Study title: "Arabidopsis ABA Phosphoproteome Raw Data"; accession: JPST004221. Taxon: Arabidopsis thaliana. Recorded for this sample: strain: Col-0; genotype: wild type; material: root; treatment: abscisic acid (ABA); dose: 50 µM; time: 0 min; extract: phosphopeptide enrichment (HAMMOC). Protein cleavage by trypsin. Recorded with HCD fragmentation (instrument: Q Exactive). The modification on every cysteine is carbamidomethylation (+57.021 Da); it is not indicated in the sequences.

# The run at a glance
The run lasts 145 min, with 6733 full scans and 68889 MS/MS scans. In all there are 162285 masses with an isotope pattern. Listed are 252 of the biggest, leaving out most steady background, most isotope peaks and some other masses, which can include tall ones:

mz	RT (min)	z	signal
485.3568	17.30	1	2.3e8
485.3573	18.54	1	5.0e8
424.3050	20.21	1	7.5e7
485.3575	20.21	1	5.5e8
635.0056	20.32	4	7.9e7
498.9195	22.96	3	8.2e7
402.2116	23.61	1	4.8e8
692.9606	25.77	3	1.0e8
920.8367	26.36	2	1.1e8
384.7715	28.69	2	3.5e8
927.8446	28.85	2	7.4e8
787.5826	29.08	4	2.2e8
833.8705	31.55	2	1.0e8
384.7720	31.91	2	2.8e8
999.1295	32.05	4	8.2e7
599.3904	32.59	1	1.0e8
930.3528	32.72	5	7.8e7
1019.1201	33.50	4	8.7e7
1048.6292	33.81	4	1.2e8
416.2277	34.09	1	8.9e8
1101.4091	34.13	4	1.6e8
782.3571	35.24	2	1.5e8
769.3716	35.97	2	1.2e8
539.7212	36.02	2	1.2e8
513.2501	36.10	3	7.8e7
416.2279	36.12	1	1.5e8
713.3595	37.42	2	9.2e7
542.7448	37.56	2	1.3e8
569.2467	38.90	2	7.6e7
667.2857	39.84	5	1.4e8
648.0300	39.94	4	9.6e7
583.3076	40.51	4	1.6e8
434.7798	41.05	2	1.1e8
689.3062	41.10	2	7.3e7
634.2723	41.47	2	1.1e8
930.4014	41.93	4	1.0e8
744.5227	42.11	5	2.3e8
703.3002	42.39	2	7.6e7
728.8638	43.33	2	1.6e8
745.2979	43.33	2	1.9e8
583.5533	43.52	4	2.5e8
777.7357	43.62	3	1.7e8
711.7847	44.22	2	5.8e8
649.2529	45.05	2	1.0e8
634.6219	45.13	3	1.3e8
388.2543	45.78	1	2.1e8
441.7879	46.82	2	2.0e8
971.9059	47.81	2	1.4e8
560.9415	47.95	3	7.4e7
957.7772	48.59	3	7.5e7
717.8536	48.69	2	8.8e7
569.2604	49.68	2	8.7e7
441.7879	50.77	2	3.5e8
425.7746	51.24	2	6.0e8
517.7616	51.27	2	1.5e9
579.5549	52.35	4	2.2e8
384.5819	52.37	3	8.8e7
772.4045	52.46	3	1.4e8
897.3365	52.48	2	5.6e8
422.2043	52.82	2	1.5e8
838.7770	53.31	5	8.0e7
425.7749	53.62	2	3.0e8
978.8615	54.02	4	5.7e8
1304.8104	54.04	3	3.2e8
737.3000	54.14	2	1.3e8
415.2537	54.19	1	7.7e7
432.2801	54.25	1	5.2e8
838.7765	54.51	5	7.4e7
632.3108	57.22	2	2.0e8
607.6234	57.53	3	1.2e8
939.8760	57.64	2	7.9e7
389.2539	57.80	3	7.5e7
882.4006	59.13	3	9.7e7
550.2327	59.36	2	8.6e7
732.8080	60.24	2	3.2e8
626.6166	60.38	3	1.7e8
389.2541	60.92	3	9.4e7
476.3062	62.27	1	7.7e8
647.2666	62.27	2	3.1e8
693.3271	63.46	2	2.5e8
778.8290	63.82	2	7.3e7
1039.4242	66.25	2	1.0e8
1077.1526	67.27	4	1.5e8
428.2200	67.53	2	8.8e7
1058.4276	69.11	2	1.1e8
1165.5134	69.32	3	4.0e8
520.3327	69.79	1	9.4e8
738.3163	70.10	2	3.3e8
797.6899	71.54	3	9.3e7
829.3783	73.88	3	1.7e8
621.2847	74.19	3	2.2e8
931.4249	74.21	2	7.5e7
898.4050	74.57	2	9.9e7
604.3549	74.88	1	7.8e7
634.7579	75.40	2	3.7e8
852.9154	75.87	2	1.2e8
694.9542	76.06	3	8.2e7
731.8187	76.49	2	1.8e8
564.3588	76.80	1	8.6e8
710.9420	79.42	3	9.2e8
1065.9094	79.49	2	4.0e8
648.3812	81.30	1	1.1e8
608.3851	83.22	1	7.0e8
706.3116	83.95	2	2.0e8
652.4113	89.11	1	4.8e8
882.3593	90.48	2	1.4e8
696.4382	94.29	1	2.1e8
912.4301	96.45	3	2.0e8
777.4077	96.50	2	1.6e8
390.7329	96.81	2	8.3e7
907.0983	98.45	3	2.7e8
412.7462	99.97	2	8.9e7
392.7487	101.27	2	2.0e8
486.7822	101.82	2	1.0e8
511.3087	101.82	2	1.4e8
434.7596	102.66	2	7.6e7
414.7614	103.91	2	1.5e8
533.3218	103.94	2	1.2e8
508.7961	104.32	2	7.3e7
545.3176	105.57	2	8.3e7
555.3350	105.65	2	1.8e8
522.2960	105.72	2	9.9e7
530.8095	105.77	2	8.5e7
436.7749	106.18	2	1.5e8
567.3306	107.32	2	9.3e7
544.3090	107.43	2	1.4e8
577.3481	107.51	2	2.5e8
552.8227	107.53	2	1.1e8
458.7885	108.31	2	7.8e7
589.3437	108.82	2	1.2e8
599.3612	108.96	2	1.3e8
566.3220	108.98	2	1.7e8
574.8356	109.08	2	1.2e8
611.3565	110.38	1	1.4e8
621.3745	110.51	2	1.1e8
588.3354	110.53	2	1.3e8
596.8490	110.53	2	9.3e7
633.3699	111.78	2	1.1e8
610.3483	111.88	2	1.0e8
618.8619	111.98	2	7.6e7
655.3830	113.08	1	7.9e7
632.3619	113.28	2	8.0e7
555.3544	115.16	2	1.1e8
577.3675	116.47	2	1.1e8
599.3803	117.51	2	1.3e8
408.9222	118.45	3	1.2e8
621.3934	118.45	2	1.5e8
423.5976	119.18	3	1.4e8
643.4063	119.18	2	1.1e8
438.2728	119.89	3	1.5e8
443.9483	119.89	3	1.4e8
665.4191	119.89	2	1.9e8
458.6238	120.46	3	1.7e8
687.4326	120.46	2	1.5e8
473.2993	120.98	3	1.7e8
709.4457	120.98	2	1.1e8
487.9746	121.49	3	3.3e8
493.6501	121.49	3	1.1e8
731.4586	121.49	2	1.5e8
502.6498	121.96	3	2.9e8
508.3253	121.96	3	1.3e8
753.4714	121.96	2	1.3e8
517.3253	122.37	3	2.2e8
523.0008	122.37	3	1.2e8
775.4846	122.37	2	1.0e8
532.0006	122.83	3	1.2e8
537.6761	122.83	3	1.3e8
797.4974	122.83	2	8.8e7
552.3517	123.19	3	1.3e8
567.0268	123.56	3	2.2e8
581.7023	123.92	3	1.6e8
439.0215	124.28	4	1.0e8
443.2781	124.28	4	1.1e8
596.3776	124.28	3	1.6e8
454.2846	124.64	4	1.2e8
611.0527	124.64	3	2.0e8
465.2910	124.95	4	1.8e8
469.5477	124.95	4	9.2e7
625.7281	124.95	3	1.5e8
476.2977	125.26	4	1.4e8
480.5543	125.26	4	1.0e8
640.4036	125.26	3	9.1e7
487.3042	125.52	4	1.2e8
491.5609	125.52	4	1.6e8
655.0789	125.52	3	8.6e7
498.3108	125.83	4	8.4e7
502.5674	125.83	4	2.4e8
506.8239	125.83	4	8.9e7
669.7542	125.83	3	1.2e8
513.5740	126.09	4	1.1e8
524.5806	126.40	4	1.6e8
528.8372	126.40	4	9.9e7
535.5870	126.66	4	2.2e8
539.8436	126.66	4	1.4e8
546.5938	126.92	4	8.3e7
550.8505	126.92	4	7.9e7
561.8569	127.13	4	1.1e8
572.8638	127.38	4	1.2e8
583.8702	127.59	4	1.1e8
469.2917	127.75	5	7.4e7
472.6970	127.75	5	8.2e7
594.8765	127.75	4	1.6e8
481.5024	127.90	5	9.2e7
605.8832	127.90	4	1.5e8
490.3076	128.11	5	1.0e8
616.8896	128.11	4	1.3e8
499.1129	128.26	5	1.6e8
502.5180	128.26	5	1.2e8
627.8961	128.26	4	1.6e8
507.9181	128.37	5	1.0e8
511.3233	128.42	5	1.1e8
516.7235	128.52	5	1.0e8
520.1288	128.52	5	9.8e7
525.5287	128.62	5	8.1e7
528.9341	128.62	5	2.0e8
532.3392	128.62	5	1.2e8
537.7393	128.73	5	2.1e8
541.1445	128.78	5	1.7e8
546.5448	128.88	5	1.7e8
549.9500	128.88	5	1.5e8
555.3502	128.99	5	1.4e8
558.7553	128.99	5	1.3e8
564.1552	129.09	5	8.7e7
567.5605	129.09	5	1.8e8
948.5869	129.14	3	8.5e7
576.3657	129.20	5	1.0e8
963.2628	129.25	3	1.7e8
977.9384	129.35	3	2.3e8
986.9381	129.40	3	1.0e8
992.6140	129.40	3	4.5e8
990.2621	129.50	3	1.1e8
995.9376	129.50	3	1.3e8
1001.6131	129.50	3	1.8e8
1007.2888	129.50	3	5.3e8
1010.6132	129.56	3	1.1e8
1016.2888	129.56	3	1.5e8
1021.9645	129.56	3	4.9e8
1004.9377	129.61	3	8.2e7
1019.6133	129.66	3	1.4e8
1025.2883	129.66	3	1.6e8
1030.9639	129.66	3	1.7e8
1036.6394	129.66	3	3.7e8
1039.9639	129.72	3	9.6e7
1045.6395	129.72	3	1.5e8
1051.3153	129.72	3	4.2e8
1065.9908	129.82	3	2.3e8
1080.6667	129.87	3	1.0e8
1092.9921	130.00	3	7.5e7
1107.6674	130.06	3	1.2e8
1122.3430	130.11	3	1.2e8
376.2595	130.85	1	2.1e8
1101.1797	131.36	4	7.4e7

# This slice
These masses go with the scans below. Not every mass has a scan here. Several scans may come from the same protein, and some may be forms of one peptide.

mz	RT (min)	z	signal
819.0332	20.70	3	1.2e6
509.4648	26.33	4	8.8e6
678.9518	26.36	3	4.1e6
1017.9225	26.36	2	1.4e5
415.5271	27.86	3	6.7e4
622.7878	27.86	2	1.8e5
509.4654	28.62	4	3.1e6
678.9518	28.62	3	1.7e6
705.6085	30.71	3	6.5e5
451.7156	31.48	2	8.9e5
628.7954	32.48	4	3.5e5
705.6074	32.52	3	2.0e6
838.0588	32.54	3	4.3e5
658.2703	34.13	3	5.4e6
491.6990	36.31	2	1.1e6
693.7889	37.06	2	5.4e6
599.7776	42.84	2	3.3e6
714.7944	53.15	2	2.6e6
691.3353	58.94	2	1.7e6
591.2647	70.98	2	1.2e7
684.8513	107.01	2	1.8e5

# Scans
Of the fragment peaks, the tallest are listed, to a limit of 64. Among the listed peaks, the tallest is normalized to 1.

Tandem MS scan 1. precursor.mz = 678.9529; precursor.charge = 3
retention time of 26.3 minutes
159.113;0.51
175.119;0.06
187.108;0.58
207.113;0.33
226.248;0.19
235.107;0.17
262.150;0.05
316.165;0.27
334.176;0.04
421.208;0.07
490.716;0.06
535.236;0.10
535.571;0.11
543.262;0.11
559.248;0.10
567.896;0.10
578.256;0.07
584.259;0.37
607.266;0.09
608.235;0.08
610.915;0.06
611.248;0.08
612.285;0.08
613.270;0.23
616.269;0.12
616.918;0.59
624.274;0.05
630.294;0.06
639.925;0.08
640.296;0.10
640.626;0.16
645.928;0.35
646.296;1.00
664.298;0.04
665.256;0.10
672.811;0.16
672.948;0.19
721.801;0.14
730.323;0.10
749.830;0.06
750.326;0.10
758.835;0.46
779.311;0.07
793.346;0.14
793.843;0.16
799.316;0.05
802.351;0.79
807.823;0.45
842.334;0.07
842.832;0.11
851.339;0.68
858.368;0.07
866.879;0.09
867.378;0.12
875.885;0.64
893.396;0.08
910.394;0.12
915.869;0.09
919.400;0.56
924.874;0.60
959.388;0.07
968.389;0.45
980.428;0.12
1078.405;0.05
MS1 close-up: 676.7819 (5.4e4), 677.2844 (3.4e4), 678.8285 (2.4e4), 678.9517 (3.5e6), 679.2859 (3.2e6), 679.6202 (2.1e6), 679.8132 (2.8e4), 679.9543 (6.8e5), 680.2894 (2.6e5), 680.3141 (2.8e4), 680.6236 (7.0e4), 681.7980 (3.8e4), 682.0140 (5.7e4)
ID: VSFSGDLNHSGS(ph)HSGSHSR 75%; else VSFSGDLNHS(ph)GSHSGSHSR 15%; else VSFSGDLNHSGSHS(ph)GSHSR 5%
Ions assigned for the first candidate:
m/z 175.119: y1
m/z 262.150: y2
m/z 543.262: y5
m/z 630.294: y6
m/z 1078.405: y10
m/z 608.235: y11^2+
m/z 665.256: y12^2+
m/z 721.801: y13^2+
m/z 779.311: y14^2+
m/z 807.823: y15^2+
m/z 851.339: y16^2+
m/z 567.896: y16^3+
m/z 924.874: y17^2+
m/z 616.918: y17^3+
m/z 968.389: y18^2+
m/z 645.928: y18^3+
m/z 187.108: b2
m/z 334.176: b3
m/z 421.208: b4
m/z 612.285: y6-H2O
m/z 613.270: y6-NH3
m/z 750.326: y7-NH3
m/z 893.396: y9-H3PO4
m/z 980.428: y10-H3PO4
m/z 490.716: y10-H3PO4^2+
m/z 559.248: y11-H3PO4^2+
m/z 616.269: y12-H3PO4^2+
m/z 672.811: y13-H3PO4^2+
m/z 730.323: y14-H3PO4^2+
m/z 758.835: y15-H3PO4^2+
m/z 799.316: y15-NH3^2+
m/z 802.351: y16-H3PO4^2+
m/z 842.334: y16-H2O^2+
m/z 842.832: y16-NH3^2+
m/z 875.885: y17-H3PO4^2+
m/z 915.869: y17-H2O^2+
m/z 919.400: y18-H3PO4^2+
m/z 959.388: y18-H2O^2+
m/z 316.165: b3-H2O
m/z 159.113: a2
m/z 646.296: precursor-H3PO4^3+
m/z 672.948: precursor-H2O^3+
m/z 207.113: int SF-CO
m/z 235.107: int SF

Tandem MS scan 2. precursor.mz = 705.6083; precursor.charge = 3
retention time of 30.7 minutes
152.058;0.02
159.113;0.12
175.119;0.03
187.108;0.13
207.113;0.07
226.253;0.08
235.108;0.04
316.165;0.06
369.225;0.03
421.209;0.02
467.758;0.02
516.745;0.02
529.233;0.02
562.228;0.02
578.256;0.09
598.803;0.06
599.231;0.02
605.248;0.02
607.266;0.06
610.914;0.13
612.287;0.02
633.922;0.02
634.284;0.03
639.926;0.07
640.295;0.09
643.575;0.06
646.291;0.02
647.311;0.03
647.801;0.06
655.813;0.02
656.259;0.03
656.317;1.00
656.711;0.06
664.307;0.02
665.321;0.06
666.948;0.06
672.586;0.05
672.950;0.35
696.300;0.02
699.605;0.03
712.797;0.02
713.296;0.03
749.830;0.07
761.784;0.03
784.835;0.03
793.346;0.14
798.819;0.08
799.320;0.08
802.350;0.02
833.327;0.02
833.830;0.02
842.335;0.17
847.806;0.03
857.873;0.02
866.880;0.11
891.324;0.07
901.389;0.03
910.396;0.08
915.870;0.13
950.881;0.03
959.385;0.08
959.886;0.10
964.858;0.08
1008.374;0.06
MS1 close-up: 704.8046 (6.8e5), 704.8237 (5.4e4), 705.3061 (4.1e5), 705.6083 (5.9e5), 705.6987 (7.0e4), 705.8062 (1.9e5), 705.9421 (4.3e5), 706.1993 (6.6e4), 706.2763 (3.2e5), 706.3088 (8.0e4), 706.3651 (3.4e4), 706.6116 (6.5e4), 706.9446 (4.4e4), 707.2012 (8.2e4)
ID: VSFSGDLNHSGS(ph)HS(ph)GSHSR 20%; else VSFSGDLNHSGS(ph)HSGS(ph)HSR 20%; else VSFSGDLNHS(ph)GSHS(ph)GSHSR 15%; else VSFSGDLNHSGS(ph)HSGSHS(ph)R 15%
Ions assigned for the first candidate:
m/z 175.119: y1
m/z 761.784: y13^2+
m/z 847.806: y15^2+
m/z 891.324: y16^2+
m/z 964.858: y17^2+
m/z 643.575: y17^3+
m/z 1008.374: y18^2+
m/z 672.586: y18^3+
m/z 187.108: b2
m/z 421.209: b4
m/z 235.108: y4-NH3^2+
m/z 612.287: y6-H3PO4
m/z 599.231: y11-H3PO4^2+
m/z 656.259: y12-H3PO4^2+
m/z 712.797: y13-H3PO4^2+
m/z 798.819: y15-H3PO4^2+
m/z 842.335: y16-H3PO4^2+
m/z 915.870: y17-H3PO4^2+
m/z 959.385: y18-H3PO4^2+
m/z 316.165: b3-H2O
m/z 159.113: a2
m/z 672.950: precursor-H3PO4^3+
m/z 699.605: precursor-H2O^3+
m/z 713.296: y13-H3PO4^2+ isotope
m/z 799.320: y15-H3PO4^2+ isotope
m/z 959.886: y18-H3PO4^2+ isotope

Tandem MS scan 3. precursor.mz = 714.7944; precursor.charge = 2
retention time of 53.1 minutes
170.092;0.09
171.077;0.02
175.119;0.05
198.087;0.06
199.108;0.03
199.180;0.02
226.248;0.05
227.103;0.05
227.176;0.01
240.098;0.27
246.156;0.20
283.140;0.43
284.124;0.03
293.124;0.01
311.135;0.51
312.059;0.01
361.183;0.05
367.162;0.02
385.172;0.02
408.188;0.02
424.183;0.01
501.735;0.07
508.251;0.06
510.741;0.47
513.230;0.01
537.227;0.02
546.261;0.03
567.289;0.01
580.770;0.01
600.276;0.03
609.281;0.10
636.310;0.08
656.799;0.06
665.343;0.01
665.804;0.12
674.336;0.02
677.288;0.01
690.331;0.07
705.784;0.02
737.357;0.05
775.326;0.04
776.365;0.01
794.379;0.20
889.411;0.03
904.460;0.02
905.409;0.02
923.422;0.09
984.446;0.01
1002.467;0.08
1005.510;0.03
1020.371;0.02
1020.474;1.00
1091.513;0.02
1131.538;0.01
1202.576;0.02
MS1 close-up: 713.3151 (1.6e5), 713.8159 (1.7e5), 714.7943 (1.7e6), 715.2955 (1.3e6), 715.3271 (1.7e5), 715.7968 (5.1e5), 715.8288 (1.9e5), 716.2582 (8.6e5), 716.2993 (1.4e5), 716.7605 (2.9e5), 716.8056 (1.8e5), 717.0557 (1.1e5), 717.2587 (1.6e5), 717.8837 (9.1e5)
ID: (ac)-AGS(ph)APEGTQFDAR 99%
Ions assigned:
m/z 175.119: y1
m/z 246.156: y2
m/z 361.183: y3
m/z 508.251: y4
m/z 636.310: y5
m/z 737.357: y6
m/z 794.379: y7
m/z 923.422: y8
m/z 1020.474: y9
m/z 510.741: y9^2+
m/z 1091.513: y10
m/z 546.261: y10^2+
m/z 171.077: b2
m/z 776.365: y7-H2O
m/z 905.409: y8-H2O
m/z 1002.467: y9-H2O
m/z 501.735: y9-H2O^2+
m/z 580.770: y11-H3PO4^2+
m/z 609.281: y12-H3PO4^2+
m/z 240.098: b3-H3PO4
m/z 311.135: b4-H3PO4
m/z 408.188: b5-H3PO4
m/z 537.227: b6-H3PO4
m/z 665.804: precursor-H3PO4^2+
m/z 705.784: precursor-H2O^2+
m/z 199.108: int PE-CO
m/z 227.103: int PE
m/z 284.124: int PEG
m/z 385.172: int PEGT
m/z 513.230: int PEGTQ

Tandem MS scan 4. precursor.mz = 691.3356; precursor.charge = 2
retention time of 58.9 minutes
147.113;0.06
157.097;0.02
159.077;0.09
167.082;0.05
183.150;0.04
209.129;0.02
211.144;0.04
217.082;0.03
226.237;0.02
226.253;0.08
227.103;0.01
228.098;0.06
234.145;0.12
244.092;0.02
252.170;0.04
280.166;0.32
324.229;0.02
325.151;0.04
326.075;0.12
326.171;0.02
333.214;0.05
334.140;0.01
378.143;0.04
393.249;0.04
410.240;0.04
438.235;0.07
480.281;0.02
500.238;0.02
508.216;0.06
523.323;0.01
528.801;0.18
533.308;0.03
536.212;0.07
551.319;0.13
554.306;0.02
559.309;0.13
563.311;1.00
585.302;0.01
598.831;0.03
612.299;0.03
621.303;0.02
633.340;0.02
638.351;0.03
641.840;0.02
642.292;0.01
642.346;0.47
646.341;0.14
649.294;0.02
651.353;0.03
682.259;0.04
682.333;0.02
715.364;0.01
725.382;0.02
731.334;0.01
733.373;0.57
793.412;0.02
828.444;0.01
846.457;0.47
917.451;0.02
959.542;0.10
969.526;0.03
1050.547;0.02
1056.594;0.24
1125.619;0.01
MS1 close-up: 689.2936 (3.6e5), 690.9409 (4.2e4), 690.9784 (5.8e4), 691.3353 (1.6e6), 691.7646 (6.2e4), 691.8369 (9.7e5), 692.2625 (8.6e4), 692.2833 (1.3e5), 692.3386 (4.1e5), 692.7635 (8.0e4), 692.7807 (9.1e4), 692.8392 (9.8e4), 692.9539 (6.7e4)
ID: SAS(ph)PLLSSPEVSK 99%
Ions assigned:
m/z 147.113: y1
m/z 234.145: y2
m/z 333.214: y3
m/z 559.309: y5
m/z 646.341: y6
m/z 733.373: y7
m/z 846.457: y8
m/z 959.542: y9
m/z 1056.594: y10
m/z 528.801: y10^2+
m/z 612.299: y11^2+
m/z 159.077: b2
m/z 326.075: b3
m/z 536.212: b5
m/z 649.294: b6
m/z 715.364: y7-H2O
m/z 828.444: y8-H2O
m/z 1125.619: y11-H3PO4
m/z 563.311: y11-H3PO4^2+
m/z 598.831: y12-H3PO4^2+
m/z 228.098: b3-H3PO4
m/z 325.151: b4-H3PO4
m/z 438.235: b5-H3PO4
m/z 551.319: b6-H3PO4
m/z 638.351: b7-H3PO4
m/z 725.382: b8-H3PO4
m/z 1050.547: b11-H3PO4
m/z 508.216: a5
m/z 621.303: a6
m/z 642.346: precursor-H3PO4^2+
m/z 682.333: precursor-H2O^2+
m/z 183.150: int PL-CO
m/z 211.144: int PL
m/z 227.103: int PE
m/z 324.229: int PLL
m/z 326.171: int PEV
m/z 378.143: int S(ph)PL

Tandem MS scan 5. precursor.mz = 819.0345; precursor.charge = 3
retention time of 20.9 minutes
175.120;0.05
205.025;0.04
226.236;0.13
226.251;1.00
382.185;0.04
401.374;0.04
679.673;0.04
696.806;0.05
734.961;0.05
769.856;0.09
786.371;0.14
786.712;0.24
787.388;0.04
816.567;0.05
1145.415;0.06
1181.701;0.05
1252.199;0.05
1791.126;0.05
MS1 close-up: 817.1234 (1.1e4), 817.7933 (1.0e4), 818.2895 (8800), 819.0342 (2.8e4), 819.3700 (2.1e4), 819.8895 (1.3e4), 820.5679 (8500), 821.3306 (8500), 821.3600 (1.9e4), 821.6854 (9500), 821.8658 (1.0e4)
ID: none found

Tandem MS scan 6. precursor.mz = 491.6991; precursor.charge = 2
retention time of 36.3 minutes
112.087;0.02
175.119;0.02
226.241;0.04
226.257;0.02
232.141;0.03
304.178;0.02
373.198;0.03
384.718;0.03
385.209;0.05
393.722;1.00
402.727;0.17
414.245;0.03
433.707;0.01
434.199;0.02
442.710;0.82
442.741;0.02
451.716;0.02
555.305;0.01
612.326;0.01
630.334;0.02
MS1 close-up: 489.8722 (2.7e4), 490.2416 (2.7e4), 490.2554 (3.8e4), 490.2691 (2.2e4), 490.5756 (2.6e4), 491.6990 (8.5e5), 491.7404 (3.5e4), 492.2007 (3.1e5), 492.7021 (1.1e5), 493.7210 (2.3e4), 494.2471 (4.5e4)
ID: RFS(ph)LS(ph)GR 99%
Ions assigned:
m/z 175.119: y1
m/z 232.141: y2
m/z 304.178: b2
m/z 414.245: y4-H3PO4
m/z 373.198: b3-H3PO4
m/z 442.710: precursor-H3PO4^2+
m/z 112.087: R-NH3 immonium

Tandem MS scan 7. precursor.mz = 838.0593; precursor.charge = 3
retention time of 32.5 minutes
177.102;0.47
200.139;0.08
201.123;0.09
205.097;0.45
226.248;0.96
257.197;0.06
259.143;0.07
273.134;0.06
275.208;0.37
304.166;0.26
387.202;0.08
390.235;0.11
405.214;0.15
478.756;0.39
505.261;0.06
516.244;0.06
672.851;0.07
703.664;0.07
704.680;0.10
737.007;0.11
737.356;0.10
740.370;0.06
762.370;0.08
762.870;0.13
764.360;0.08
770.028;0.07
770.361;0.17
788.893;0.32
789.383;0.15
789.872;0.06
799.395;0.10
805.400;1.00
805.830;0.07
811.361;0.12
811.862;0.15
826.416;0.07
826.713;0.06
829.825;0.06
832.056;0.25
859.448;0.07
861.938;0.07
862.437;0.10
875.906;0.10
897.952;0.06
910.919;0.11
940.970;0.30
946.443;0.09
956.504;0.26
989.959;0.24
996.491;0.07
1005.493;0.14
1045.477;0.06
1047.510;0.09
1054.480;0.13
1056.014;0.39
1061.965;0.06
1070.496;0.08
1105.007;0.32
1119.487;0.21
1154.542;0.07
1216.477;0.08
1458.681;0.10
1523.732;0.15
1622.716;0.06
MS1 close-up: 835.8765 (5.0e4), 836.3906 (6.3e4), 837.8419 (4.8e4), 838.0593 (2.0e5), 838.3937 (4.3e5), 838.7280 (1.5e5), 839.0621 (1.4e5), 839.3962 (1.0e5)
ID: GFVTESAAKPEGTNS(ph)PPEKDDKK 85%; else GFVTESAAKPEGT(ph)NSPPEKDDKK 10%
Ions assigned for the first candidate:
m/z 275.208: y2
m/z 390.235: y3
m/z 505.261: y4
m/z 859.448: y7
m/z 956.504: y8
m/z 478.756: y8^2+
m/z 811.361: y14^2+
m/z 910.919: y16^2+
m/z 946.443: y17^2+
m/z 989.959: y18^2+
m/z 1054.480: y19^2+
m/z 1105.007: y20^2+
m/z 737.007: y20^3+
m/z 1154.542: y21^2+
m/z 770.028: y21^3+
m/z 205.097: b2
m/z 304.166: b3
m/z 405.214: b4
m/z 1061.965: b20^2+
m/z 1119.487: b21^2+
m/z 257.197: y2-H2O
m/z 1523.732: y14-H3PO4
m/z 762.370: y14-H3PO4^2+
m/z 826.416: y15-H3PO4^2+
m/z 861.938: y16-H3PO4^2+
m/z 940.970: y18-H3PO4^2+
m/z 1005.493: y19-H3PO4^2+
m/z 1045.477: y19-H2O^2+
m/z 1056.014: y20-H3PO4^2+
m/z 387.202: b4-H2O
m/z 516.244: b5-H2O
m/z 1458.681: b15-H3PO4
m/z 1070.496: b21-H3PO4^2+
m/z 177.102: a2
m/z 805.400: precursor-H3PO4^3+
m/z 832.056: precursor-H2O^3+
m/z 200.139: int AK
m/z 201.123: int VT
m/z 762.870: y14-H3PO4^2+ isotope
m/z 770.361: y21^3+ isotope
m/z 811.862: y14^2+ isotope
m/z 862.437: y16-H3PO4^2+ isotope

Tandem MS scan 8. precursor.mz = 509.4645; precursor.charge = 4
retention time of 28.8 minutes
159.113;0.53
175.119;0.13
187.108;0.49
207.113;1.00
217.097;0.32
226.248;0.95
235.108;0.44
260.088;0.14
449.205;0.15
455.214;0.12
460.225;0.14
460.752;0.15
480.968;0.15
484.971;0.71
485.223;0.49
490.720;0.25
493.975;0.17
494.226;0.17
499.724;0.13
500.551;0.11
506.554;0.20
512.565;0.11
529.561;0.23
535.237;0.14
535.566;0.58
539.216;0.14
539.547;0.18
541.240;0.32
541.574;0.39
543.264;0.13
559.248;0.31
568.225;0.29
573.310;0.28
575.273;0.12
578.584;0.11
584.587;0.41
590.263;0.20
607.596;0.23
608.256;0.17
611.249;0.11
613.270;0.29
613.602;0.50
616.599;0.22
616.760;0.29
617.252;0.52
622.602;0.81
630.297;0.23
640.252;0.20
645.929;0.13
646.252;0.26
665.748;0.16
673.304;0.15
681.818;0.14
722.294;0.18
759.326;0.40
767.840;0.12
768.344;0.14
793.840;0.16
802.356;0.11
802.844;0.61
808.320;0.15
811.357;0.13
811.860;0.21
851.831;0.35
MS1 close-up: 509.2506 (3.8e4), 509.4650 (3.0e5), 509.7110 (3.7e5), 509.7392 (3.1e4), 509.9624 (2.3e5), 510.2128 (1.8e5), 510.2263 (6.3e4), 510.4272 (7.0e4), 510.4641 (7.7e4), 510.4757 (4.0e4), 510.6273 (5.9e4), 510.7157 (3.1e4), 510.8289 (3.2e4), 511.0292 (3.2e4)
ID: VSFS(ph)GDLNHSGSHSGSHSR 60%; else VSFSGDLNHS(ph)GSHSGSHSR 20%; else VSFSGDLNHSGS(ph)HSGSHSR 10%; else VS(ph)FSGDLNHSGSHSGSHSR 10%
Ions assigned for the first candidate:
m/z 175.119: y1
m/z 543.264: y5
m/z 630.297: y6
m/z 499.724: y10^2+
m/z 681.818: y13^2+
m/z 767.840: y15^2+
m/z 645.929: y18^3+
m/z 187.108: b2
m/z 613.270: y6-NH3
m/z 490.720: y10-H2O^2+
m/z 559.248: y11-H2O^2+
m/z 616.760: y12-NH3^2+
m/z 673.304: y13-NH3^2+
m/z 759.326: y15-NH3^2+
m/z 802.356: y16-H3PO4^2+
m/z 460.225: b5-H3PO4
m/z 159.113: a2
m/z 484.971: precursor-H3PO4^4+
m/z 485.223: precursor-H3PO4^4+ isotope
m/z 768.344: y15^2+ isotope

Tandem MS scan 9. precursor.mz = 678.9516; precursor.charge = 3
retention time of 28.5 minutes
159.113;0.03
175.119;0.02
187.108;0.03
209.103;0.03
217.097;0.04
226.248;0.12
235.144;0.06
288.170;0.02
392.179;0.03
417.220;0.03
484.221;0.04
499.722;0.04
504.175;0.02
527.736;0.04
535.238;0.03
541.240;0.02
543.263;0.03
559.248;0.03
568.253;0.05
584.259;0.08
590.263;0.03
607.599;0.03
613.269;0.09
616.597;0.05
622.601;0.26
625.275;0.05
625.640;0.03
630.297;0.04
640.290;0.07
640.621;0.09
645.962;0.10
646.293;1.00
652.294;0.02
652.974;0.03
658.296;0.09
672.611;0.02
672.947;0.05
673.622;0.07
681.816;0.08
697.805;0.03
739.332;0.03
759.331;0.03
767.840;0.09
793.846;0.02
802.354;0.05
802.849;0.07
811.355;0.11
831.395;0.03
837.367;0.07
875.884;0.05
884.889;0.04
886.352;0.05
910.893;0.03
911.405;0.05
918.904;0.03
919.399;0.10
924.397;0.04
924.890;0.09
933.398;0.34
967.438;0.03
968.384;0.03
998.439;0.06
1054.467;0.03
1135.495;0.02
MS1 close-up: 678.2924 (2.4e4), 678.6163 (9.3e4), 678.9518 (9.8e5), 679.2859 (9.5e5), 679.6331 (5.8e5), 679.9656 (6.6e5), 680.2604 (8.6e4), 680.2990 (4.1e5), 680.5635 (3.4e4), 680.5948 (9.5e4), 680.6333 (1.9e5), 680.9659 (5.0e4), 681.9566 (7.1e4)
ID: VSFS(ph)GDLNHSGSHSGSHSR 95%
Ions assigned:
m/z 175.119: y1
m/z 543.263: y5
m/z 630.297: y6
m/z 911.405: y9
m/z 998.439: y10
m/z 499.722: y10^2+
m/z 1135.495: y11
m/z 568.253: y11^2+
m/z 625.275: y12^2+
m/z 681.816: y13^2+
m/z 739.332: y14^2+
m/z 767.840: y15^2+
m/z 968.384: y18^2+
m/z 187.108: b2
m/z 613.269: y6-NH3
m/z 837.367: y8-NH3
m/z 559.248: y11-H2O^2+
m/z 759.331: y15-NH3^2+
m/z 802.354: y16-H3PO4^2+
m/z 875.884: y17-H3PO4^2+
m/z 919.399: y18-H3PO4^2+
m/z 697.805: b14-H3PO4^2+
m/z 159.113: a2
m/z 646.293: precursor-H3PO4^3+
m/z 672.947: precursor-H2O^3+
m/z 802.849: y16-H3PO4^2+ isotope

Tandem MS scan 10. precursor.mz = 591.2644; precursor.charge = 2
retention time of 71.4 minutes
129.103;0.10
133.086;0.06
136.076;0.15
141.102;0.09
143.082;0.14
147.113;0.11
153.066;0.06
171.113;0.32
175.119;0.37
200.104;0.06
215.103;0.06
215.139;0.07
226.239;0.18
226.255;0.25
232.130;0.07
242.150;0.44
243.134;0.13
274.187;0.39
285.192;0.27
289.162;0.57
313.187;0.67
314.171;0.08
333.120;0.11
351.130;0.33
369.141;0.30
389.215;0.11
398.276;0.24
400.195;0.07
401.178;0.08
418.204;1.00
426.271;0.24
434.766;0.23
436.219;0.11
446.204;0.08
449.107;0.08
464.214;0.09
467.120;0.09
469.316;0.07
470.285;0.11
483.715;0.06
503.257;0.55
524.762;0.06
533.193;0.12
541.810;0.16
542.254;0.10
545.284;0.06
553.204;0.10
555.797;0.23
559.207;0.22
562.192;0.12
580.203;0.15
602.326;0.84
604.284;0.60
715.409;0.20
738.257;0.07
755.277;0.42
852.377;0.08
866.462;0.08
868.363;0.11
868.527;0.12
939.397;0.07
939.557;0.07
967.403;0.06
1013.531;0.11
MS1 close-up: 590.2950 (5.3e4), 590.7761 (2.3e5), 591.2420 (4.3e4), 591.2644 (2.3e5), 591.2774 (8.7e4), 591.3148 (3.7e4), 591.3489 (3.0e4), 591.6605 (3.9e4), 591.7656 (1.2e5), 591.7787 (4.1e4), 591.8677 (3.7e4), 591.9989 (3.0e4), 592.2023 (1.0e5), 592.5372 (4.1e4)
ID: (pyro)-QSS(ph)TLVNDVR 60%; else (pyro)-QS(ph)STLVNDVR 25%; else (pyro)-QSST(ph)LVNDVR 10%
Ions assigned for the first candidate:
m/z 175.119: y1
m/z 274.187: y2
m/z 389.215: y3
m/z 503.257: y4
m/z 602.326: y5
m/z 715.409: y6
m/z 467.120: b4
m/z 580.203: b5
m/z 483.715: y8-NH3^2+
m/z 369.141: b4-H3PO4
m/z 449.107: b4-H2O
m/z 562.192: b5-H2O

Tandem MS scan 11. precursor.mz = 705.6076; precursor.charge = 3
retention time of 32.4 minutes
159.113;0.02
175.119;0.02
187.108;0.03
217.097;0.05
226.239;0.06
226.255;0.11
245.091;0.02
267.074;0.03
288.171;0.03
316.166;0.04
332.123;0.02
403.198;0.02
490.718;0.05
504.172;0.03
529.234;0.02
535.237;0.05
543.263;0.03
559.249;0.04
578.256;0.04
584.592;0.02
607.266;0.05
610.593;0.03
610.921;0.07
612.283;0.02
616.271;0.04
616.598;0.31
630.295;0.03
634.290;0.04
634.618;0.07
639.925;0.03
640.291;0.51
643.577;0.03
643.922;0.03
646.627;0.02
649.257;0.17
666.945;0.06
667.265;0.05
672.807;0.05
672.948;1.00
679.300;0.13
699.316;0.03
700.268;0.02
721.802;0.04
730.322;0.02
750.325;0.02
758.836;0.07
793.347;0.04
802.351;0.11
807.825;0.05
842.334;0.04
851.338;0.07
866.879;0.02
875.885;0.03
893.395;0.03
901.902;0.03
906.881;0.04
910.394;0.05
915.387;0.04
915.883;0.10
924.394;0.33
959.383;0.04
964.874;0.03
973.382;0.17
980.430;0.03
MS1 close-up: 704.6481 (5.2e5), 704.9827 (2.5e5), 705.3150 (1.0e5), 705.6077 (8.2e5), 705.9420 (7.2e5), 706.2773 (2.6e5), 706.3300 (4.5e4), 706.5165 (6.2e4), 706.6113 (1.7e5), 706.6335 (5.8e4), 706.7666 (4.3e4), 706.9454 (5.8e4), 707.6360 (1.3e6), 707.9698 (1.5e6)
Compared with scan 9, this peptide measures about 79.97 Da heavier. The peaks in common include scan 9's y1, y5 and y6. Moved by the same mass, divided by the ion's charge: scan 9's b2 to 267.074, y13^2+ to 721.802, y15^2+ to 807.825.
ID: VS(ph)FSGDLNHSGS(ph)HSGSHSR 65%; else VS(ph)FSGDLNHS(ph)GSHSGSHSR 20%; else VS(ph)FSGDLNHSGSHS(ph)GSHSR 5%
Ions assigned for the first candidate:
m/z 175.119: y1
m/z 543.263: y5
m/z 630.295: y6
m/z 721.802: y13^2+
m/z 807.825: y15^2+
m/z 851.338: y16^2+
m/z 267.074: b2
m/z 612.283: y6-H2O
m/z 750.325: y7-NH3
m/z 893.395: y9-H3PO4
m/z 980.430: y10-H3PO4
m/z 490.718: y10-H3PO4^2+
m/z 559.249: y11-H3PO4^2+
m/z 616.271: y12-H3PO4^2+
m/z 672.807: y13-H3PO4^2+
m/z 730.322: y14-H3PO4^2+
m/z 758.836: y15-H3PO4^2+
m/z 802.351: y16-H3PO4^2+
m/z 842.334: y16-H2O^2+
m/z 875.885: y17-H3PO4^2+
m/z 959.383: y18-H3PO4^2+
m/z 316.166: b3-H3PO4
m/z 403.198: b4-H3PO4
m/z 672.948: precursor-H3PO4^3+

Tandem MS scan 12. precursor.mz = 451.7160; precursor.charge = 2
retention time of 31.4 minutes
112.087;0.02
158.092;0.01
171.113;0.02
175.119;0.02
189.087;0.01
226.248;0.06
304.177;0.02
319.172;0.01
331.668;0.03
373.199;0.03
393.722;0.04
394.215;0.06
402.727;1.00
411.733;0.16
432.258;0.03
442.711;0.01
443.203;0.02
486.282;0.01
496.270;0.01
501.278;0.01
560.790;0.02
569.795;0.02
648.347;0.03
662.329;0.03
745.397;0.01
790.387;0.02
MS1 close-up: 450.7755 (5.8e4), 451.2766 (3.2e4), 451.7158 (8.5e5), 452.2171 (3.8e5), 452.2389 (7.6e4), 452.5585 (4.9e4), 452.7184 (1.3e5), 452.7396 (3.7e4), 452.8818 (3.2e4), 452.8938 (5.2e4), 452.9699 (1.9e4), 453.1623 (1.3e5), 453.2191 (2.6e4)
ID: RFS(ph)LSGR 99%
Ions assigned:
m/z 175.119: y1
m/z 319.172: y3
m/z 432.258: y4
m/z 304.177: b2
m/z 158.092: y1-NH3
m/z 501.278: y5-H3PO4
m/z 648.347: y6-H3PO4
m/z 373.199: b3-H3PO4
m/z 486.282: b4-H3PO4
m/z 402.727: precursor-H3PO4^2+
m/z 442.711: precursor-H2O^2+
m/z 443.203: precursor-NH3^2+
m/z 112.087: R-NH3 immonium

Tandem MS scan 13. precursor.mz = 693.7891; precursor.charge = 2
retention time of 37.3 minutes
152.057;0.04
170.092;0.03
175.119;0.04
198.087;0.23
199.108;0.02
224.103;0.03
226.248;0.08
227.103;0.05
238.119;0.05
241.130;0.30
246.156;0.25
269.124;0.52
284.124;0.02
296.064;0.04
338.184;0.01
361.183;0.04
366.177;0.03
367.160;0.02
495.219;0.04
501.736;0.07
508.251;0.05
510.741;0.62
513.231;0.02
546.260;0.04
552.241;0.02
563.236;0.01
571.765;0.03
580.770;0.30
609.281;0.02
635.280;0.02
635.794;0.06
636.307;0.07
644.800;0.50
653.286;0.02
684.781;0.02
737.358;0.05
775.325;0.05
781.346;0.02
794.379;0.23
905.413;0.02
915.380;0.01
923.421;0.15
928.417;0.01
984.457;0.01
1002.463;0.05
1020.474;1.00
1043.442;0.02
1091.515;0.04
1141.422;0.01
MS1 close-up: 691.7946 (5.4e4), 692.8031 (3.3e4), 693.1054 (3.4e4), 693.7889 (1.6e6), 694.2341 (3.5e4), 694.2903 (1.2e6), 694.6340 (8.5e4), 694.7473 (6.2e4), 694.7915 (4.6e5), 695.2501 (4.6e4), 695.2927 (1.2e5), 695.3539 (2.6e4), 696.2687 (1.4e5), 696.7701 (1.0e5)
Relative to scan 3, the neutral mass is about 42.01 Da lighter. Recurring here: that scan's y5, y6, y7, y8, y9, y9^2+, y10 and y10^2+.
ID: AGS(ph)APEGTQFDAR 99%
Ions assigned:
m/z 175.119: y1
m/z 246.156: y2
m/z 361.183: y3
m/z 508.251: y4
m/z 636.307: y5
m/z 737.358: y6
m/z 794.379: y7
m/z 923.421: y8
m/z 1020.474: y9
m/z 510.741: y9^2+
m/z 1091.515: y10
m/z 546.260: y10^2+
m/z 296.064: b3
m/z 1141.422: b11
m/z 905.413: y8-H2O
m/z 1002.463: y9-H2O
m/z 501.736: y9-H2O^2+
m/z 580.770: y11-H3PO4^2+
m/z 609.281: y12-H3PO4^2+
m/z 198.087: b3-H3PO4
m/z 269.124: b4-H3PO4
m/z 366.177: b5-H3PO4
m/z 495.219: b6-H3PO4
m/z 552.241: b7-H3PO4
m/z 653.286: b8-H3PO4
m/z 781.346: b9-H3PO4
m/z 928.417: b10-H3PO4
m/z 1043.442: b11-H3PO4
m/z 644.800: precursor-H3PO4^2+
m/z 684.781: precursor-H2O^2+
m/z 199.108: int PE-CO
m/z 227.103: int PE
m/z 284.124: int PEG
m/z 513.231: int PEGTQ

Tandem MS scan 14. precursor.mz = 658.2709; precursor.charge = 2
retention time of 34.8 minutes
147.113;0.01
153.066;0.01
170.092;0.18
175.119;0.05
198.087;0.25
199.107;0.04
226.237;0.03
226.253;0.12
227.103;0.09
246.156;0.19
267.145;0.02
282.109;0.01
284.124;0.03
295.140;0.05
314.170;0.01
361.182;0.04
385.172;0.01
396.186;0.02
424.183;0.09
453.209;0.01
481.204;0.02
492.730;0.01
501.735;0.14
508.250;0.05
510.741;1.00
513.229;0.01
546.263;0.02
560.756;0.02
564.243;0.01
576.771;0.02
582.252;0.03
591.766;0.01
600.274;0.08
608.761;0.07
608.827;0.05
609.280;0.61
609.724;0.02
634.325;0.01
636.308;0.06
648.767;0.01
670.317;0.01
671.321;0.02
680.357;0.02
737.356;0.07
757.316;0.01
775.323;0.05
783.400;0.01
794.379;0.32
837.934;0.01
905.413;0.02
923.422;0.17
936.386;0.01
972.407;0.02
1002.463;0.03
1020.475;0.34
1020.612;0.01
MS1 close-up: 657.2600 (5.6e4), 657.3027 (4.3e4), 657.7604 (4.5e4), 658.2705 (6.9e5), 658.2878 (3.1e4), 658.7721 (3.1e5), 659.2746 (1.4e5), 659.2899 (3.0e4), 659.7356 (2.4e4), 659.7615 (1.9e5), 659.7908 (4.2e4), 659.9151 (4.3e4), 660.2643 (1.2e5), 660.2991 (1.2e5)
Relative to scan 13, the neutral mass is about 71.04 Da lighter. The peaks in common include that scan's y4, y5, y6, y7, y8, y9, y9^2+ and y10^2+.
ID: GS(ph)APEGTQFDAR 99%
Ions assigned:
m/z 175.119: y1
m/z 246.156: y2
m/z 361.182: y3
m/z 508.250: y4
m/z 636.308: y5
m/z 737.356: y6
m/z 794.379: y7
m/z 923.422: y8
m/z 1020.475: y9
m/z 510.741: y9^2+
m/z 546.263: y10^2+
m/z 905.413: y8-H2O
m/z 453.209: y8-H2O^2+
m/z 1002.463: y9-H2O
m/z 501.735: y9-H2O^2+
m/z 198.087: b3-H3PO4
m/z 295.140: b4-H3PO4
m/z 424.183: b5-H3PO4
m/z 481.204: b6-H3PO4
m/z 582.252: b7-H3PO4
m/z 972.407: b10-H3PO4
m/z 609.280: precursor-H3PO4^2+
m/z 199.107: int PE-CO
m/z 227.103: int PE
m/z 284.124: int PEG
m/z 385.172: int PEGT
m/z 513.229: int PEGTQ

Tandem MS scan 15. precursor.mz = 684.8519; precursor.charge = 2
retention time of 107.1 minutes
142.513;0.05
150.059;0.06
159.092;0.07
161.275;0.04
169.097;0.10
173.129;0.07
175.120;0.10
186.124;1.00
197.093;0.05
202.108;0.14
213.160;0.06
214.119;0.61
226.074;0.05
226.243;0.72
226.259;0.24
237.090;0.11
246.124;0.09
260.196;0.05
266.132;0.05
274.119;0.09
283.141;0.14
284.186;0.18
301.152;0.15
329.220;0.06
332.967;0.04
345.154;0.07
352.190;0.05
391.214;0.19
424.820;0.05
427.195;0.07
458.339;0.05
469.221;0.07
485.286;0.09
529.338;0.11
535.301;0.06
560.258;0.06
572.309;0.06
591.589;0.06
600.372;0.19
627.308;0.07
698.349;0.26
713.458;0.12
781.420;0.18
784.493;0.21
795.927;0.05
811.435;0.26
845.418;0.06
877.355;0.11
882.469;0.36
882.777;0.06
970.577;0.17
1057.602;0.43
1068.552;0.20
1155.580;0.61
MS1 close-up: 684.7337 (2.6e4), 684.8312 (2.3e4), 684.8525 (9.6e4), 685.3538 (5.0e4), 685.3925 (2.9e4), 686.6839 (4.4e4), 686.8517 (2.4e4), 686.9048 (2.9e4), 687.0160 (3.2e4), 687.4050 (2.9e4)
ID: NVSWAIASLS(ph)LK 98%
Ions assigned:
m/z 260.196: y2
m/z 427.195: y3
m/z 627.308: y5
m/z 698.349: y6
m/z 811.435: y7
m/z 882.469: y8
m/z 1068.552: y9
m/z 1155.580: y10
m/z 214.119: b2
m/z 301.152: b3
m/z 329.220: y3-H3PO4
m/z 529.338: y5-H3PO4
m/z 600.372: y6-H3PO4
m/z 713.458: y7-H3PO4
m/z 784.493: y8-H3PO4
m/z 970.577: y9-H3PO4
m/z 1057.602: y10-H3PO4
m/z 197.093: b2-NH3
m/z 283.141: b3-H2O
m/z 469.221: b4-H2O
m/z 186.124: a2
m/z 246.124: int SW-CO
m/z 274.119: int SW
m/z 345.154: int SWA
m/z 159.092: W immonium

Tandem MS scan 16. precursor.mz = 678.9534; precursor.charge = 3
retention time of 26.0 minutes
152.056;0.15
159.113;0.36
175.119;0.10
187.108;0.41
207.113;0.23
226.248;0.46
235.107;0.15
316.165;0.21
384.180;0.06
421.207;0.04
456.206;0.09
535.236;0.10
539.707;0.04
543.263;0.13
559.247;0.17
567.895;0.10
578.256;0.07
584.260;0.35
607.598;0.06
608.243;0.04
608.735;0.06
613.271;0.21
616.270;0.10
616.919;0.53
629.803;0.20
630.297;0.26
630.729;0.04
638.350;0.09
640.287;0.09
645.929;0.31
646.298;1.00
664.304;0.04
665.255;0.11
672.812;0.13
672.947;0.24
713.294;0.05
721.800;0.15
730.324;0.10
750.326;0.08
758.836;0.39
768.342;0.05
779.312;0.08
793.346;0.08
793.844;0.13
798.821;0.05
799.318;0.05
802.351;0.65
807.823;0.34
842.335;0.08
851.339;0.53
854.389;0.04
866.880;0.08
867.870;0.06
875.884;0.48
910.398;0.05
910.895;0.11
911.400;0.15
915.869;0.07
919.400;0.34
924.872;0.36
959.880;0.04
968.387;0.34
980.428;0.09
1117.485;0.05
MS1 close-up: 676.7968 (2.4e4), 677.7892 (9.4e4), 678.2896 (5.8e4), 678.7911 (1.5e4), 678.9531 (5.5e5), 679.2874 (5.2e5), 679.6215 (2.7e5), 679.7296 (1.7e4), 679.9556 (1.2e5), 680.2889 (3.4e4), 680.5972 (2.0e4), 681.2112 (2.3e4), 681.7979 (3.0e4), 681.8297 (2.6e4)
The same precursor as scan 9, but 3 min earlier. A modification may sit on another residue here, which would move the fragments between the two sites. The peaks in common include that scan's b2, y1, y5, y6, y9 and y18^2+.
ID: VSFSGDLNHS(ph)GSHSGSHSR 99%
Ions assigned:
m/z 175.119: y1
m/z 543.263: y5
m/z 630.297: y6
m/z 384.180: y7^2+
m/z 854.389: y8
m/z 911.400: y9
m/z 456.206: y9^2+
m/z 539.707: y10^2+
m/z 608.243: y11^2+
m/z 665.255: y12^2+
m/z 721.800: y13^2+
m/z 779.312: y14^2+
m/z 807.823: y15^2+
m/z 851.339: y16^2+
m/z 567.895: y16^3+
m/z 924.872: y17^2+
m/z 616.919: y17^3+
m/z 968.387: y18^2+
m/z 645.929: y18^3+
m/z 187.108: b2
m/z 421.207: b4
m/z 235.107: y4-NH3^2+
m/z 613.271: y6-NH3
m/z 750.326: y7-NH3
m/z 980.428: y10-H3PO4
m/z 1117.485: y11-H3PO4
m/z 559.247: y11-H3PO4^2+
m/z 616.270: y12-H3PO4^2+
m/z 672.812: y13-H3PO4^2+
m/z 713.294: y13-NH3^2+
m/z 730.324: y14-H3PO4^2+
m/z 758.836: y15-H3PO4^2+
m/z 798.821: y15-H2O^2+
m/z 799.318: y15-NH3^2+
m/z 802.351: y16-H3PO4^2+
m/z 842.335: y16-H2O^2+
m/z 875.884: y17-H3PO4^2+
m/z 915.869: y17-H2O^2+
m/z 919.400: y18-H3PO4^2+
m/z 959.880: y18-NH3^2+
m/z 316.165: b3-H2O
m/z 159.113: a2
m/z 646.298: precursor-H3PO4^3+
m/z 672.947: precursor-H2O^3+

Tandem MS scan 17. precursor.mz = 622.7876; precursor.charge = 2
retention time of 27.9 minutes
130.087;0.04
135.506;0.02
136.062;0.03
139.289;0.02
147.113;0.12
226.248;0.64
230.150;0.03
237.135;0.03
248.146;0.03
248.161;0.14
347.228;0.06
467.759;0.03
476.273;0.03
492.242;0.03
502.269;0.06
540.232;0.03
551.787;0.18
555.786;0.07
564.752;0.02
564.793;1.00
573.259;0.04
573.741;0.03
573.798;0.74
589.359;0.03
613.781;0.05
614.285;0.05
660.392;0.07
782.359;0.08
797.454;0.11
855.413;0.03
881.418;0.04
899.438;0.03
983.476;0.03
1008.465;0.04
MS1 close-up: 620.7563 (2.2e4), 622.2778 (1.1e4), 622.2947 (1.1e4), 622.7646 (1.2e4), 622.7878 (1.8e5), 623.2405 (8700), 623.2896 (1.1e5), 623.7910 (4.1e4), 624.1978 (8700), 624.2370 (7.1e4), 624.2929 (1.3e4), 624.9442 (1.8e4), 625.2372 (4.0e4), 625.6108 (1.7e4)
ID: (ac)-TS(ph)HHAIEVTK 85%; else (ac)-T(ph)SHHAIEVTK 15%
Ions assigned for the first candidate:
m/z 147.113: y1
m/z 248.161: y2
m/z 347.228: y3
m/z 476.273: y4
m/z 589.359: y5
m/z 660.392: y6
m/z 797.454: y7
m/z 467.759: y8^2+
m/z 130.087: y1-NH3
m/z 230.150: y2-H2O
m/z 502.269: y9-H3PO4^2+
m/z 899.438: b8-H3PO4
m/z 573.798: precursor-H3PO4^2+
m/z 613.781: precursor-H2O^2+
m/z 614.285: precursor-H2O^2+ isotope

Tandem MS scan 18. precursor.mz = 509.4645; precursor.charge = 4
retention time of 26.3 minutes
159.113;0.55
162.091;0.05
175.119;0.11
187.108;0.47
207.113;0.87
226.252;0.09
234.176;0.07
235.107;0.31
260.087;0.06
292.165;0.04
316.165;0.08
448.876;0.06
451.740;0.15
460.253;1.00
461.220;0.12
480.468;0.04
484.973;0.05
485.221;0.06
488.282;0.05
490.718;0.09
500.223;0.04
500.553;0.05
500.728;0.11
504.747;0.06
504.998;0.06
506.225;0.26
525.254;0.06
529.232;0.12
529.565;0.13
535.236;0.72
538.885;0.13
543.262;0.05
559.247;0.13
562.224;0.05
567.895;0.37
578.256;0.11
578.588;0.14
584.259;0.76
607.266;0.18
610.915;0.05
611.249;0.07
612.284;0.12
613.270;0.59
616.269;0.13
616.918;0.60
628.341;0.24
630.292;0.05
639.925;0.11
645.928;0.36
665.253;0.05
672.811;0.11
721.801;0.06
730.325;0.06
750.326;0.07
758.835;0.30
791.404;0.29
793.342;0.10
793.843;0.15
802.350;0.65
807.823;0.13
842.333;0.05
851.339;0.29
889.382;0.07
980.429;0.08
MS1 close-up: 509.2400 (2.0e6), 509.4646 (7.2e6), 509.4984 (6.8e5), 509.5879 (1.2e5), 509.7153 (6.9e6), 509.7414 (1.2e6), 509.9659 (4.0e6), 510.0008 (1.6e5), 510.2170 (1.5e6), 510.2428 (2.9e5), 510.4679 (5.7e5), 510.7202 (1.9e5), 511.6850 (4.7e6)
The same neutral mass as scan 9, in a different charge state, but 2 min earlier. A modification may sit on another residue here, which would move the fragments between the two sites. The peaks in common include scan 9's b2, y1, y5 and y6.
ID: VSFSGDLNHS(ph)GSHSGSHSR 55%; else VSFSGDLNHSGS(ph)HSGSHSR 35%; else VSFSGDLNHSGSHS(ph)GSHSR 5%
Ions assigned for the first candidate:
m/z 175.119: y1
m/z 543.262: y5
m/z 630.292: y6
m/z 665.253: y12^2+
m/z 721.801: y13^2+
m/z 807.823: y15^2+
m/z 538.885: y15^3+
m/z 851.339: y16^2+
m/z 567.895: y16^3+
m/z 616.918: y17^3+
m/z 645.928: y18^3+
m/z 187.108: b2
m/z 525.254: y5-H2O
m/z 612.284: y6-H2O
m/z 613.270: y6-NH3
m/z 750.326: y7-NH3
m/z 980.429: y10-H3PO4
m/z 490.718: y10-H3PO4^2+
m/z 559.247: y11-H3PO4^2+
m/z 616.269: y12-H3PO4^2+
m/z 672.811: y13-H3PO4^2+
m/z 730.325: y14-H3PO4^2+
m/z 758.835: y15-H3PO4^2+
m/z 802.350: y16-H3PO4^2+
m/z 842.333: y16-H2O^2+
m/z 316.165: b3-H2O
m/z 159.113: a2
m/z 484.973: precursor-H3PO4^4+
m/z 207.113: int SF-CO
m/z 235.107: int SF
m/z 260.087: int SGD
m/z 485.221: precursor-H3PO4^4+ isotope

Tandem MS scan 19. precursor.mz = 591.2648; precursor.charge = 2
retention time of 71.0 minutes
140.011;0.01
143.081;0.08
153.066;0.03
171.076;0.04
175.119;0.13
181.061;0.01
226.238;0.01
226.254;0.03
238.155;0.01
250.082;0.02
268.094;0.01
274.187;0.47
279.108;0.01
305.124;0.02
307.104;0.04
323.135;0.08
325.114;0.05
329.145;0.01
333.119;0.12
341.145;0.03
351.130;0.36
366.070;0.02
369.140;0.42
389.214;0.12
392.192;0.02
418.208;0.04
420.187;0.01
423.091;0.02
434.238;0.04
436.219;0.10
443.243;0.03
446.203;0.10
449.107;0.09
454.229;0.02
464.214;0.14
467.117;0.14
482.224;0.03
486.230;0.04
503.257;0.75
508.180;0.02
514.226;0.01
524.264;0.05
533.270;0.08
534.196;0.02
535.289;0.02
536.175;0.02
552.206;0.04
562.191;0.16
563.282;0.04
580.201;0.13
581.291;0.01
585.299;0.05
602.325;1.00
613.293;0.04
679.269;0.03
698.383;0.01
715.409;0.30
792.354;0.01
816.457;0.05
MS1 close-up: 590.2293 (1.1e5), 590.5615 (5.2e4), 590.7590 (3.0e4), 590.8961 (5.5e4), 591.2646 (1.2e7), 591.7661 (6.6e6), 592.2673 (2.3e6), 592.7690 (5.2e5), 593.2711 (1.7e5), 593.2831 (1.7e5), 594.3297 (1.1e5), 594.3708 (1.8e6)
ID: (pyro)-QSS(ph)TLVNDVR 80%; else (pyro)-QS(ph)STLVNDVR 15%
Ions assigned for the first candidate:
m/z 175.119: y1
m/z 274.187: y2
m/z 389.214: y3
m/z 503.257: y4
m/z 602.325: y5
m/z 715.409: y6
m/z 816.457: y7
m/z 366.070: b3
m/z 467.117: b4
m/z 580.201: b5
m/z 679.269: b6
m/z 486.230: y4-NH3
m/z 585.299: y5-NH3
m/z 698.383: y6-NH3
m/z 443.243: y8-H3PO4^2+
m/z 181.061: b2-H2O
m/z 268.094: b3-H3PO4
m/z 369.140: b4-H3PO4
m/z 449.107: b4-H2O
m/z 482.224: b5-H3PO4
m/z 562.191: b5-H2O
m/z 581.291: b6-H3PO4
m/z 171.076: a2
m/z 552.206: a5
m/z 329.145: int VND

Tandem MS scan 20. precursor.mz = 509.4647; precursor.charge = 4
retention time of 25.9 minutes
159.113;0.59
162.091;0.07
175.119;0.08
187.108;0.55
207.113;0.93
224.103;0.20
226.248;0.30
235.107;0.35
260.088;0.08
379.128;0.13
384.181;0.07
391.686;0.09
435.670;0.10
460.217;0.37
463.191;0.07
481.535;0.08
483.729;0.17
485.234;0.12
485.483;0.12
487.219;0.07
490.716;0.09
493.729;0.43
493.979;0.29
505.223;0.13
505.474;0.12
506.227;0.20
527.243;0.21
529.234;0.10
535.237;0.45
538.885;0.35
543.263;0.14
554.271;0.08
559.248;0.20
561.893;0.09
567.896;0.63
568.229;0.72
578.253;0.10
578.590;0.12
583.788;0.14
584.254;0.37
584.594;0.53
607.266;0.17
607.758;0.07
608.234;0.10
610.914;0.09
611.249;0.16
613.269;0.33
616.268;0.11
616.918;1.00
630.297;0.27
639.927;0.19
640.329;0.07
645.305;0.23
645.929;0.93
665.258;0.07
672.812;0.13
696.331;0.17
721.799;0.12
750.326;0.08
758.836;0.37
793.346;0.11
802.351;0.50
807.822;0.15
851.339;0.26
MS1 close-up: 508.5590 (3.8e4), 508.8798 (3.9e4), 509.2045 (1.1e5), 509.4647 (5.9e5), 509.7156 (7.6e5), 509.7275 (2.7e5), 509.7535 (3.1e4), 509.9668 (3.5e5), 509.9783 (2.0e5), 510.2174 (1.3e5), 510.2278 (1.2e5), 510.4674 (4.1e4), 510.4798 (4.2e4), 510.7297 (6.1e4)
Same neutral mass as scan 9, in a different charge state, but 3 min earlier. A modification may sit on another residue here, which would move the fragments between the two sites. The peaks in common include that scan's b2, y1, y5 and y6.
ID: VSFSGDLNHS(ph)GSHSGSHSR 65%; else VSFSGDLNHSGS(ph)HSGSHSR 30%
Ions assigned for the first candidate:
m/z 175.119: y1
m/z 543.263: y5
m/z 630.297: y6
m/z 384.181: y7^2+
m/z 608.234: y11^2+
m/z 665.258: y12^2+
m/z 721.799: y13^2+
m/z 481.535: y13^3+
m/z 807.822: y15^2+
m/z 538.885: y15^3+
m/z 851.339: y16^2+
m/z 567.896: y16^3+
m/z 616.918: y17^3+
m/z 645.929: y18^3+
m/z 187.108: b2
m/z 613.269: y6-NH3
m/z 750.326: y7-NH3
m/z 490.716: y10-H3PO4^2+
m/z 559.248: y11-H3PO4^2+
m/z 616.268: y12-H3PO4^2+
m/z 672.812: y13-H3PO4^2+
m/z 758.836: y15-H3PO4^2+
m/z 802.351: y16-H3PO4^2+
m/z 460.217: b5-H2O
m/z 159.113: a2
m/z 207.113: int SF-CO
m/z 235.107: int SF
m/z 260.088: int SGD
m/z 568.229: y16^3+ isotope

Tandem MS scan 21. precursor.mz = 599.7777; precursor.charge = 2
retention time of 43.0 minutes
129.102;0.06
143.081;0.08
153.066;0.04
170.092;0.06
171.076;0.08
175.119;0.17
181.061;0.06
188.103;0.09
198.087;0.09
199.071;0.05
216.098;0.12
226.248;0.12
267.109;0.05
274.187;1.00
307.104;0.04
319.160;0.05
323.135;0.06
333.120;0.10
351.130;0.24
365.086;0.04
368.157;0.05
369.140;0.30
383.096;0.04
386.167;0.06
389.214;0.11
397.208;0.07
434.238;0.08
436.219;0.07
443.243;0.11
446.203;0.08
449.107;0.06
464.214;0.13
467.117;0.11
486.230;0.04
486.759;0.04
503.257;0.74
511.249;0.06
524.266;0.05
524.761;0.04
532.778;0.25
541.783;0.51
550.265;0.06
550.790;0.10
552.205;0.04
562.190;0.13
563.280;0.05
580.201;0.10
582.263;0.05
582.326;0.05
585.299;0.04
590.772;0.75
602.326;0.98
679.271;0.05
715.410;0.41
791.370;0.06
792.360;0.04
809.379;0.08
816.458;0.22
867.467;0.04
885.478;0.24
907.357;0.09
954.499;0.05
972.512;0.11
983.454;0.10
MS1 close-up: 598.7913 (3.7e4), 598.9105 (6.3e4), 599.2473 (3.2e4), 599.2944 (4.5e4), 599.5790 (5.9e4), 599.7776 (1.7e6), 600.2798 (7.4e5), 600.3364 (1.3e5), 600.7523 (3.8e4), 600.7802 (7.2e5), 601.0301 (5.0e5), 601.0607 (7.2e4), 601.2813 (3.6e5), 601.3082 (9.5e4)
ID: QSS(ph)TLVNDVR 99%
Ions assigned:
m/z 175.119: y1
m/z 274.187: y2
m/z 389.214: y3
m/z 503.257: y4
m/z 602.326: y5
m/z 715.410: y6
m/z 816.458: y7
m/z 983.454: y8
m/z 216.098: b2
m/z 383.096: b3
m/z 486.230: y4-NH3
m/z 585.299: y5-NH3
m/z 885.478: y8-H3PO4
m/z 443.243: y8-H3PO4^2+
m/z 972.512: y9-H3PO4
m/z 486.759: y9-H3PO4^2+
m/z 198.087: b2-H2O
m/z 199.071: b2-NH3
m/z 365.086: b3-H2O
m/z 386.167: b4-H3PO4
m/z 467.117: b4-NH3
m/z 580.201: b5-NH3
m/z 679.271: b6-NH3
m/z 907.357: b8-H2O
m/z 188.103: a2
m/z 550.790: precursor-H3PO4^2+
m/z 590.772: precursor-H2O^2+

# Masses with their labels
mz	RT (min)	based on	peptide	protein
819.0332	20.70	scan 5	unassigned	-
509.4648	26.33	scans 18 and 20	VSFSGDLNHS(ph)GSHSGSHSR (site uncertain)	ENHANCED DISEASE RESISTANCE protein (DUF1336) (F4JYC1)
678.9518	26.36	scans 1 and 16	VSFSGDLNHS(ph)GSHSGSHSR	ENHANCED DISEASE RESISTANCE protein (DUF1336) (F4JYC1)
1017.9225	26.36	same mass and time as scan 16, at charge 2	VSFSGDLNHS(ph)GSHSGSHSR	ENHANCED DISEASE RESISTANCE protein (DUF1336) (F4JYC1)
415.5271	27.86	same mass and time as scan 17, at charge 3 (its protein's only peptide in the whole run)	(ac)-TS(ph)HHAIEVTK (site uncertain)	At1g44770 (Q84WK2) (rests on one peptide)
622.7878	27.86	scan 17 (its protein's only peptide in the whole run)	(ac)-TS(ph)HHAIEVTK (site uncertain)	At1g44770 (Q84WK2) (rests on one peptide)
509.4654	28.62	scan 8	VSFS(ph)GDLNHSGSHSGSHSR (site uncertain)	ENHANCED DISEASE RESISTANCE protein (DUF1336) (F4JYC1)
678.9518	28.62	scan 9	VSFS(ph)GDLNHSGSHSGSHSR	ENHANCED DISEASE RESISTANCE protein (DUF1336) (F4JYC1)
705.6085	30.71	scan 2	VSFSGDLNHSGS(ph)HS(ph)GSHSR (only a guess)	ENHANCED DISEASE RESISTANCE protein (DUF1336) (F4JYC1), if the peptide is right
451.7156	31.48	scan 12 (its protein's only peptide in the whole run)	RFS(ph)LSGR	CLC-F (rests on one peptide)
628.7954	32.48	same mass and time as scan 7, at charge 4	GFVTESAAKPEGTNS(ph)PPEKDDKK (site uncertain)	SOV
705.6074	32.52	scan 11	VS(ph)FSGDLNHSGS(ph)HSGSHSR (site uncertain)	ENHANCED DISEASE RESISTANCE protein (DUF1336) (F4JYC1)
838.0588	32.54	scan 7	GFVTESAAKPEGTNS(ph)PPEKDDKK (site uncertain)	SOV
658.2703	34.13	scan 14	GS(ph)APEGTQFDAR	EIF4A1
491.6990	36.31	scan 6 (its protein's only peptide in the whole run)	RFS(ph)LS(ph)GR	CLC-F (rests on one peptide)
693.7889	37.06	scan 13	AGS(ph)APEGTQFDAR	EIF4A1
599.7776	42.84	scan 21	QSS(ph)TLVNDVR	ENHANCED DISEASE RESISTANCE protein (DUF1336) (F4JYC1)
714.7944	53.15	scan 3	(ac)-AGS(ph)APEGTQFDAR	EIF4A1
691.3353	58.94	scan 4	SAS(ph)PLLSSPEVSK	SOV
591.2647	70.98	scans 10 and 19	(pyro)-QSS(ph)TLVNDVR (site uncertain)	ENHANCED DISEASE RESISTANCE protein (DUF1336) (F4JYC1)
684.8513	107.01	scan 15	NVSWAIASLS(ph)LK	ENHANCED DISEASE RESISTANCE protein (DUF1336) (F4JYC1)

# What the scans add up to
- Scans 1, 8, 9, 10, 11, 15, 16, 18, 19, 20 and 21: 3 peptides of ENHANCED DISEASE RESISTANCE protein (DUF1336) (At5g35180, F4JYC1). These scans cover residues 27-45, 220-229 and 544-555 of its 811 residues. Scan 2 may belong here too.
- Scans 3, 13 and 14: 2 peptides of Eukaryotic initiation factor 4A-1 (EIF4A1, P41376). These scans cover residues 2-14 of its 412 residues.
- Scans 4 and 7: 2 peptides of Inactive exonuclease DIS3L2 (SOV, Q0WPN0). These scans cover residues 100-112 and 224-246 of its 1055 residues.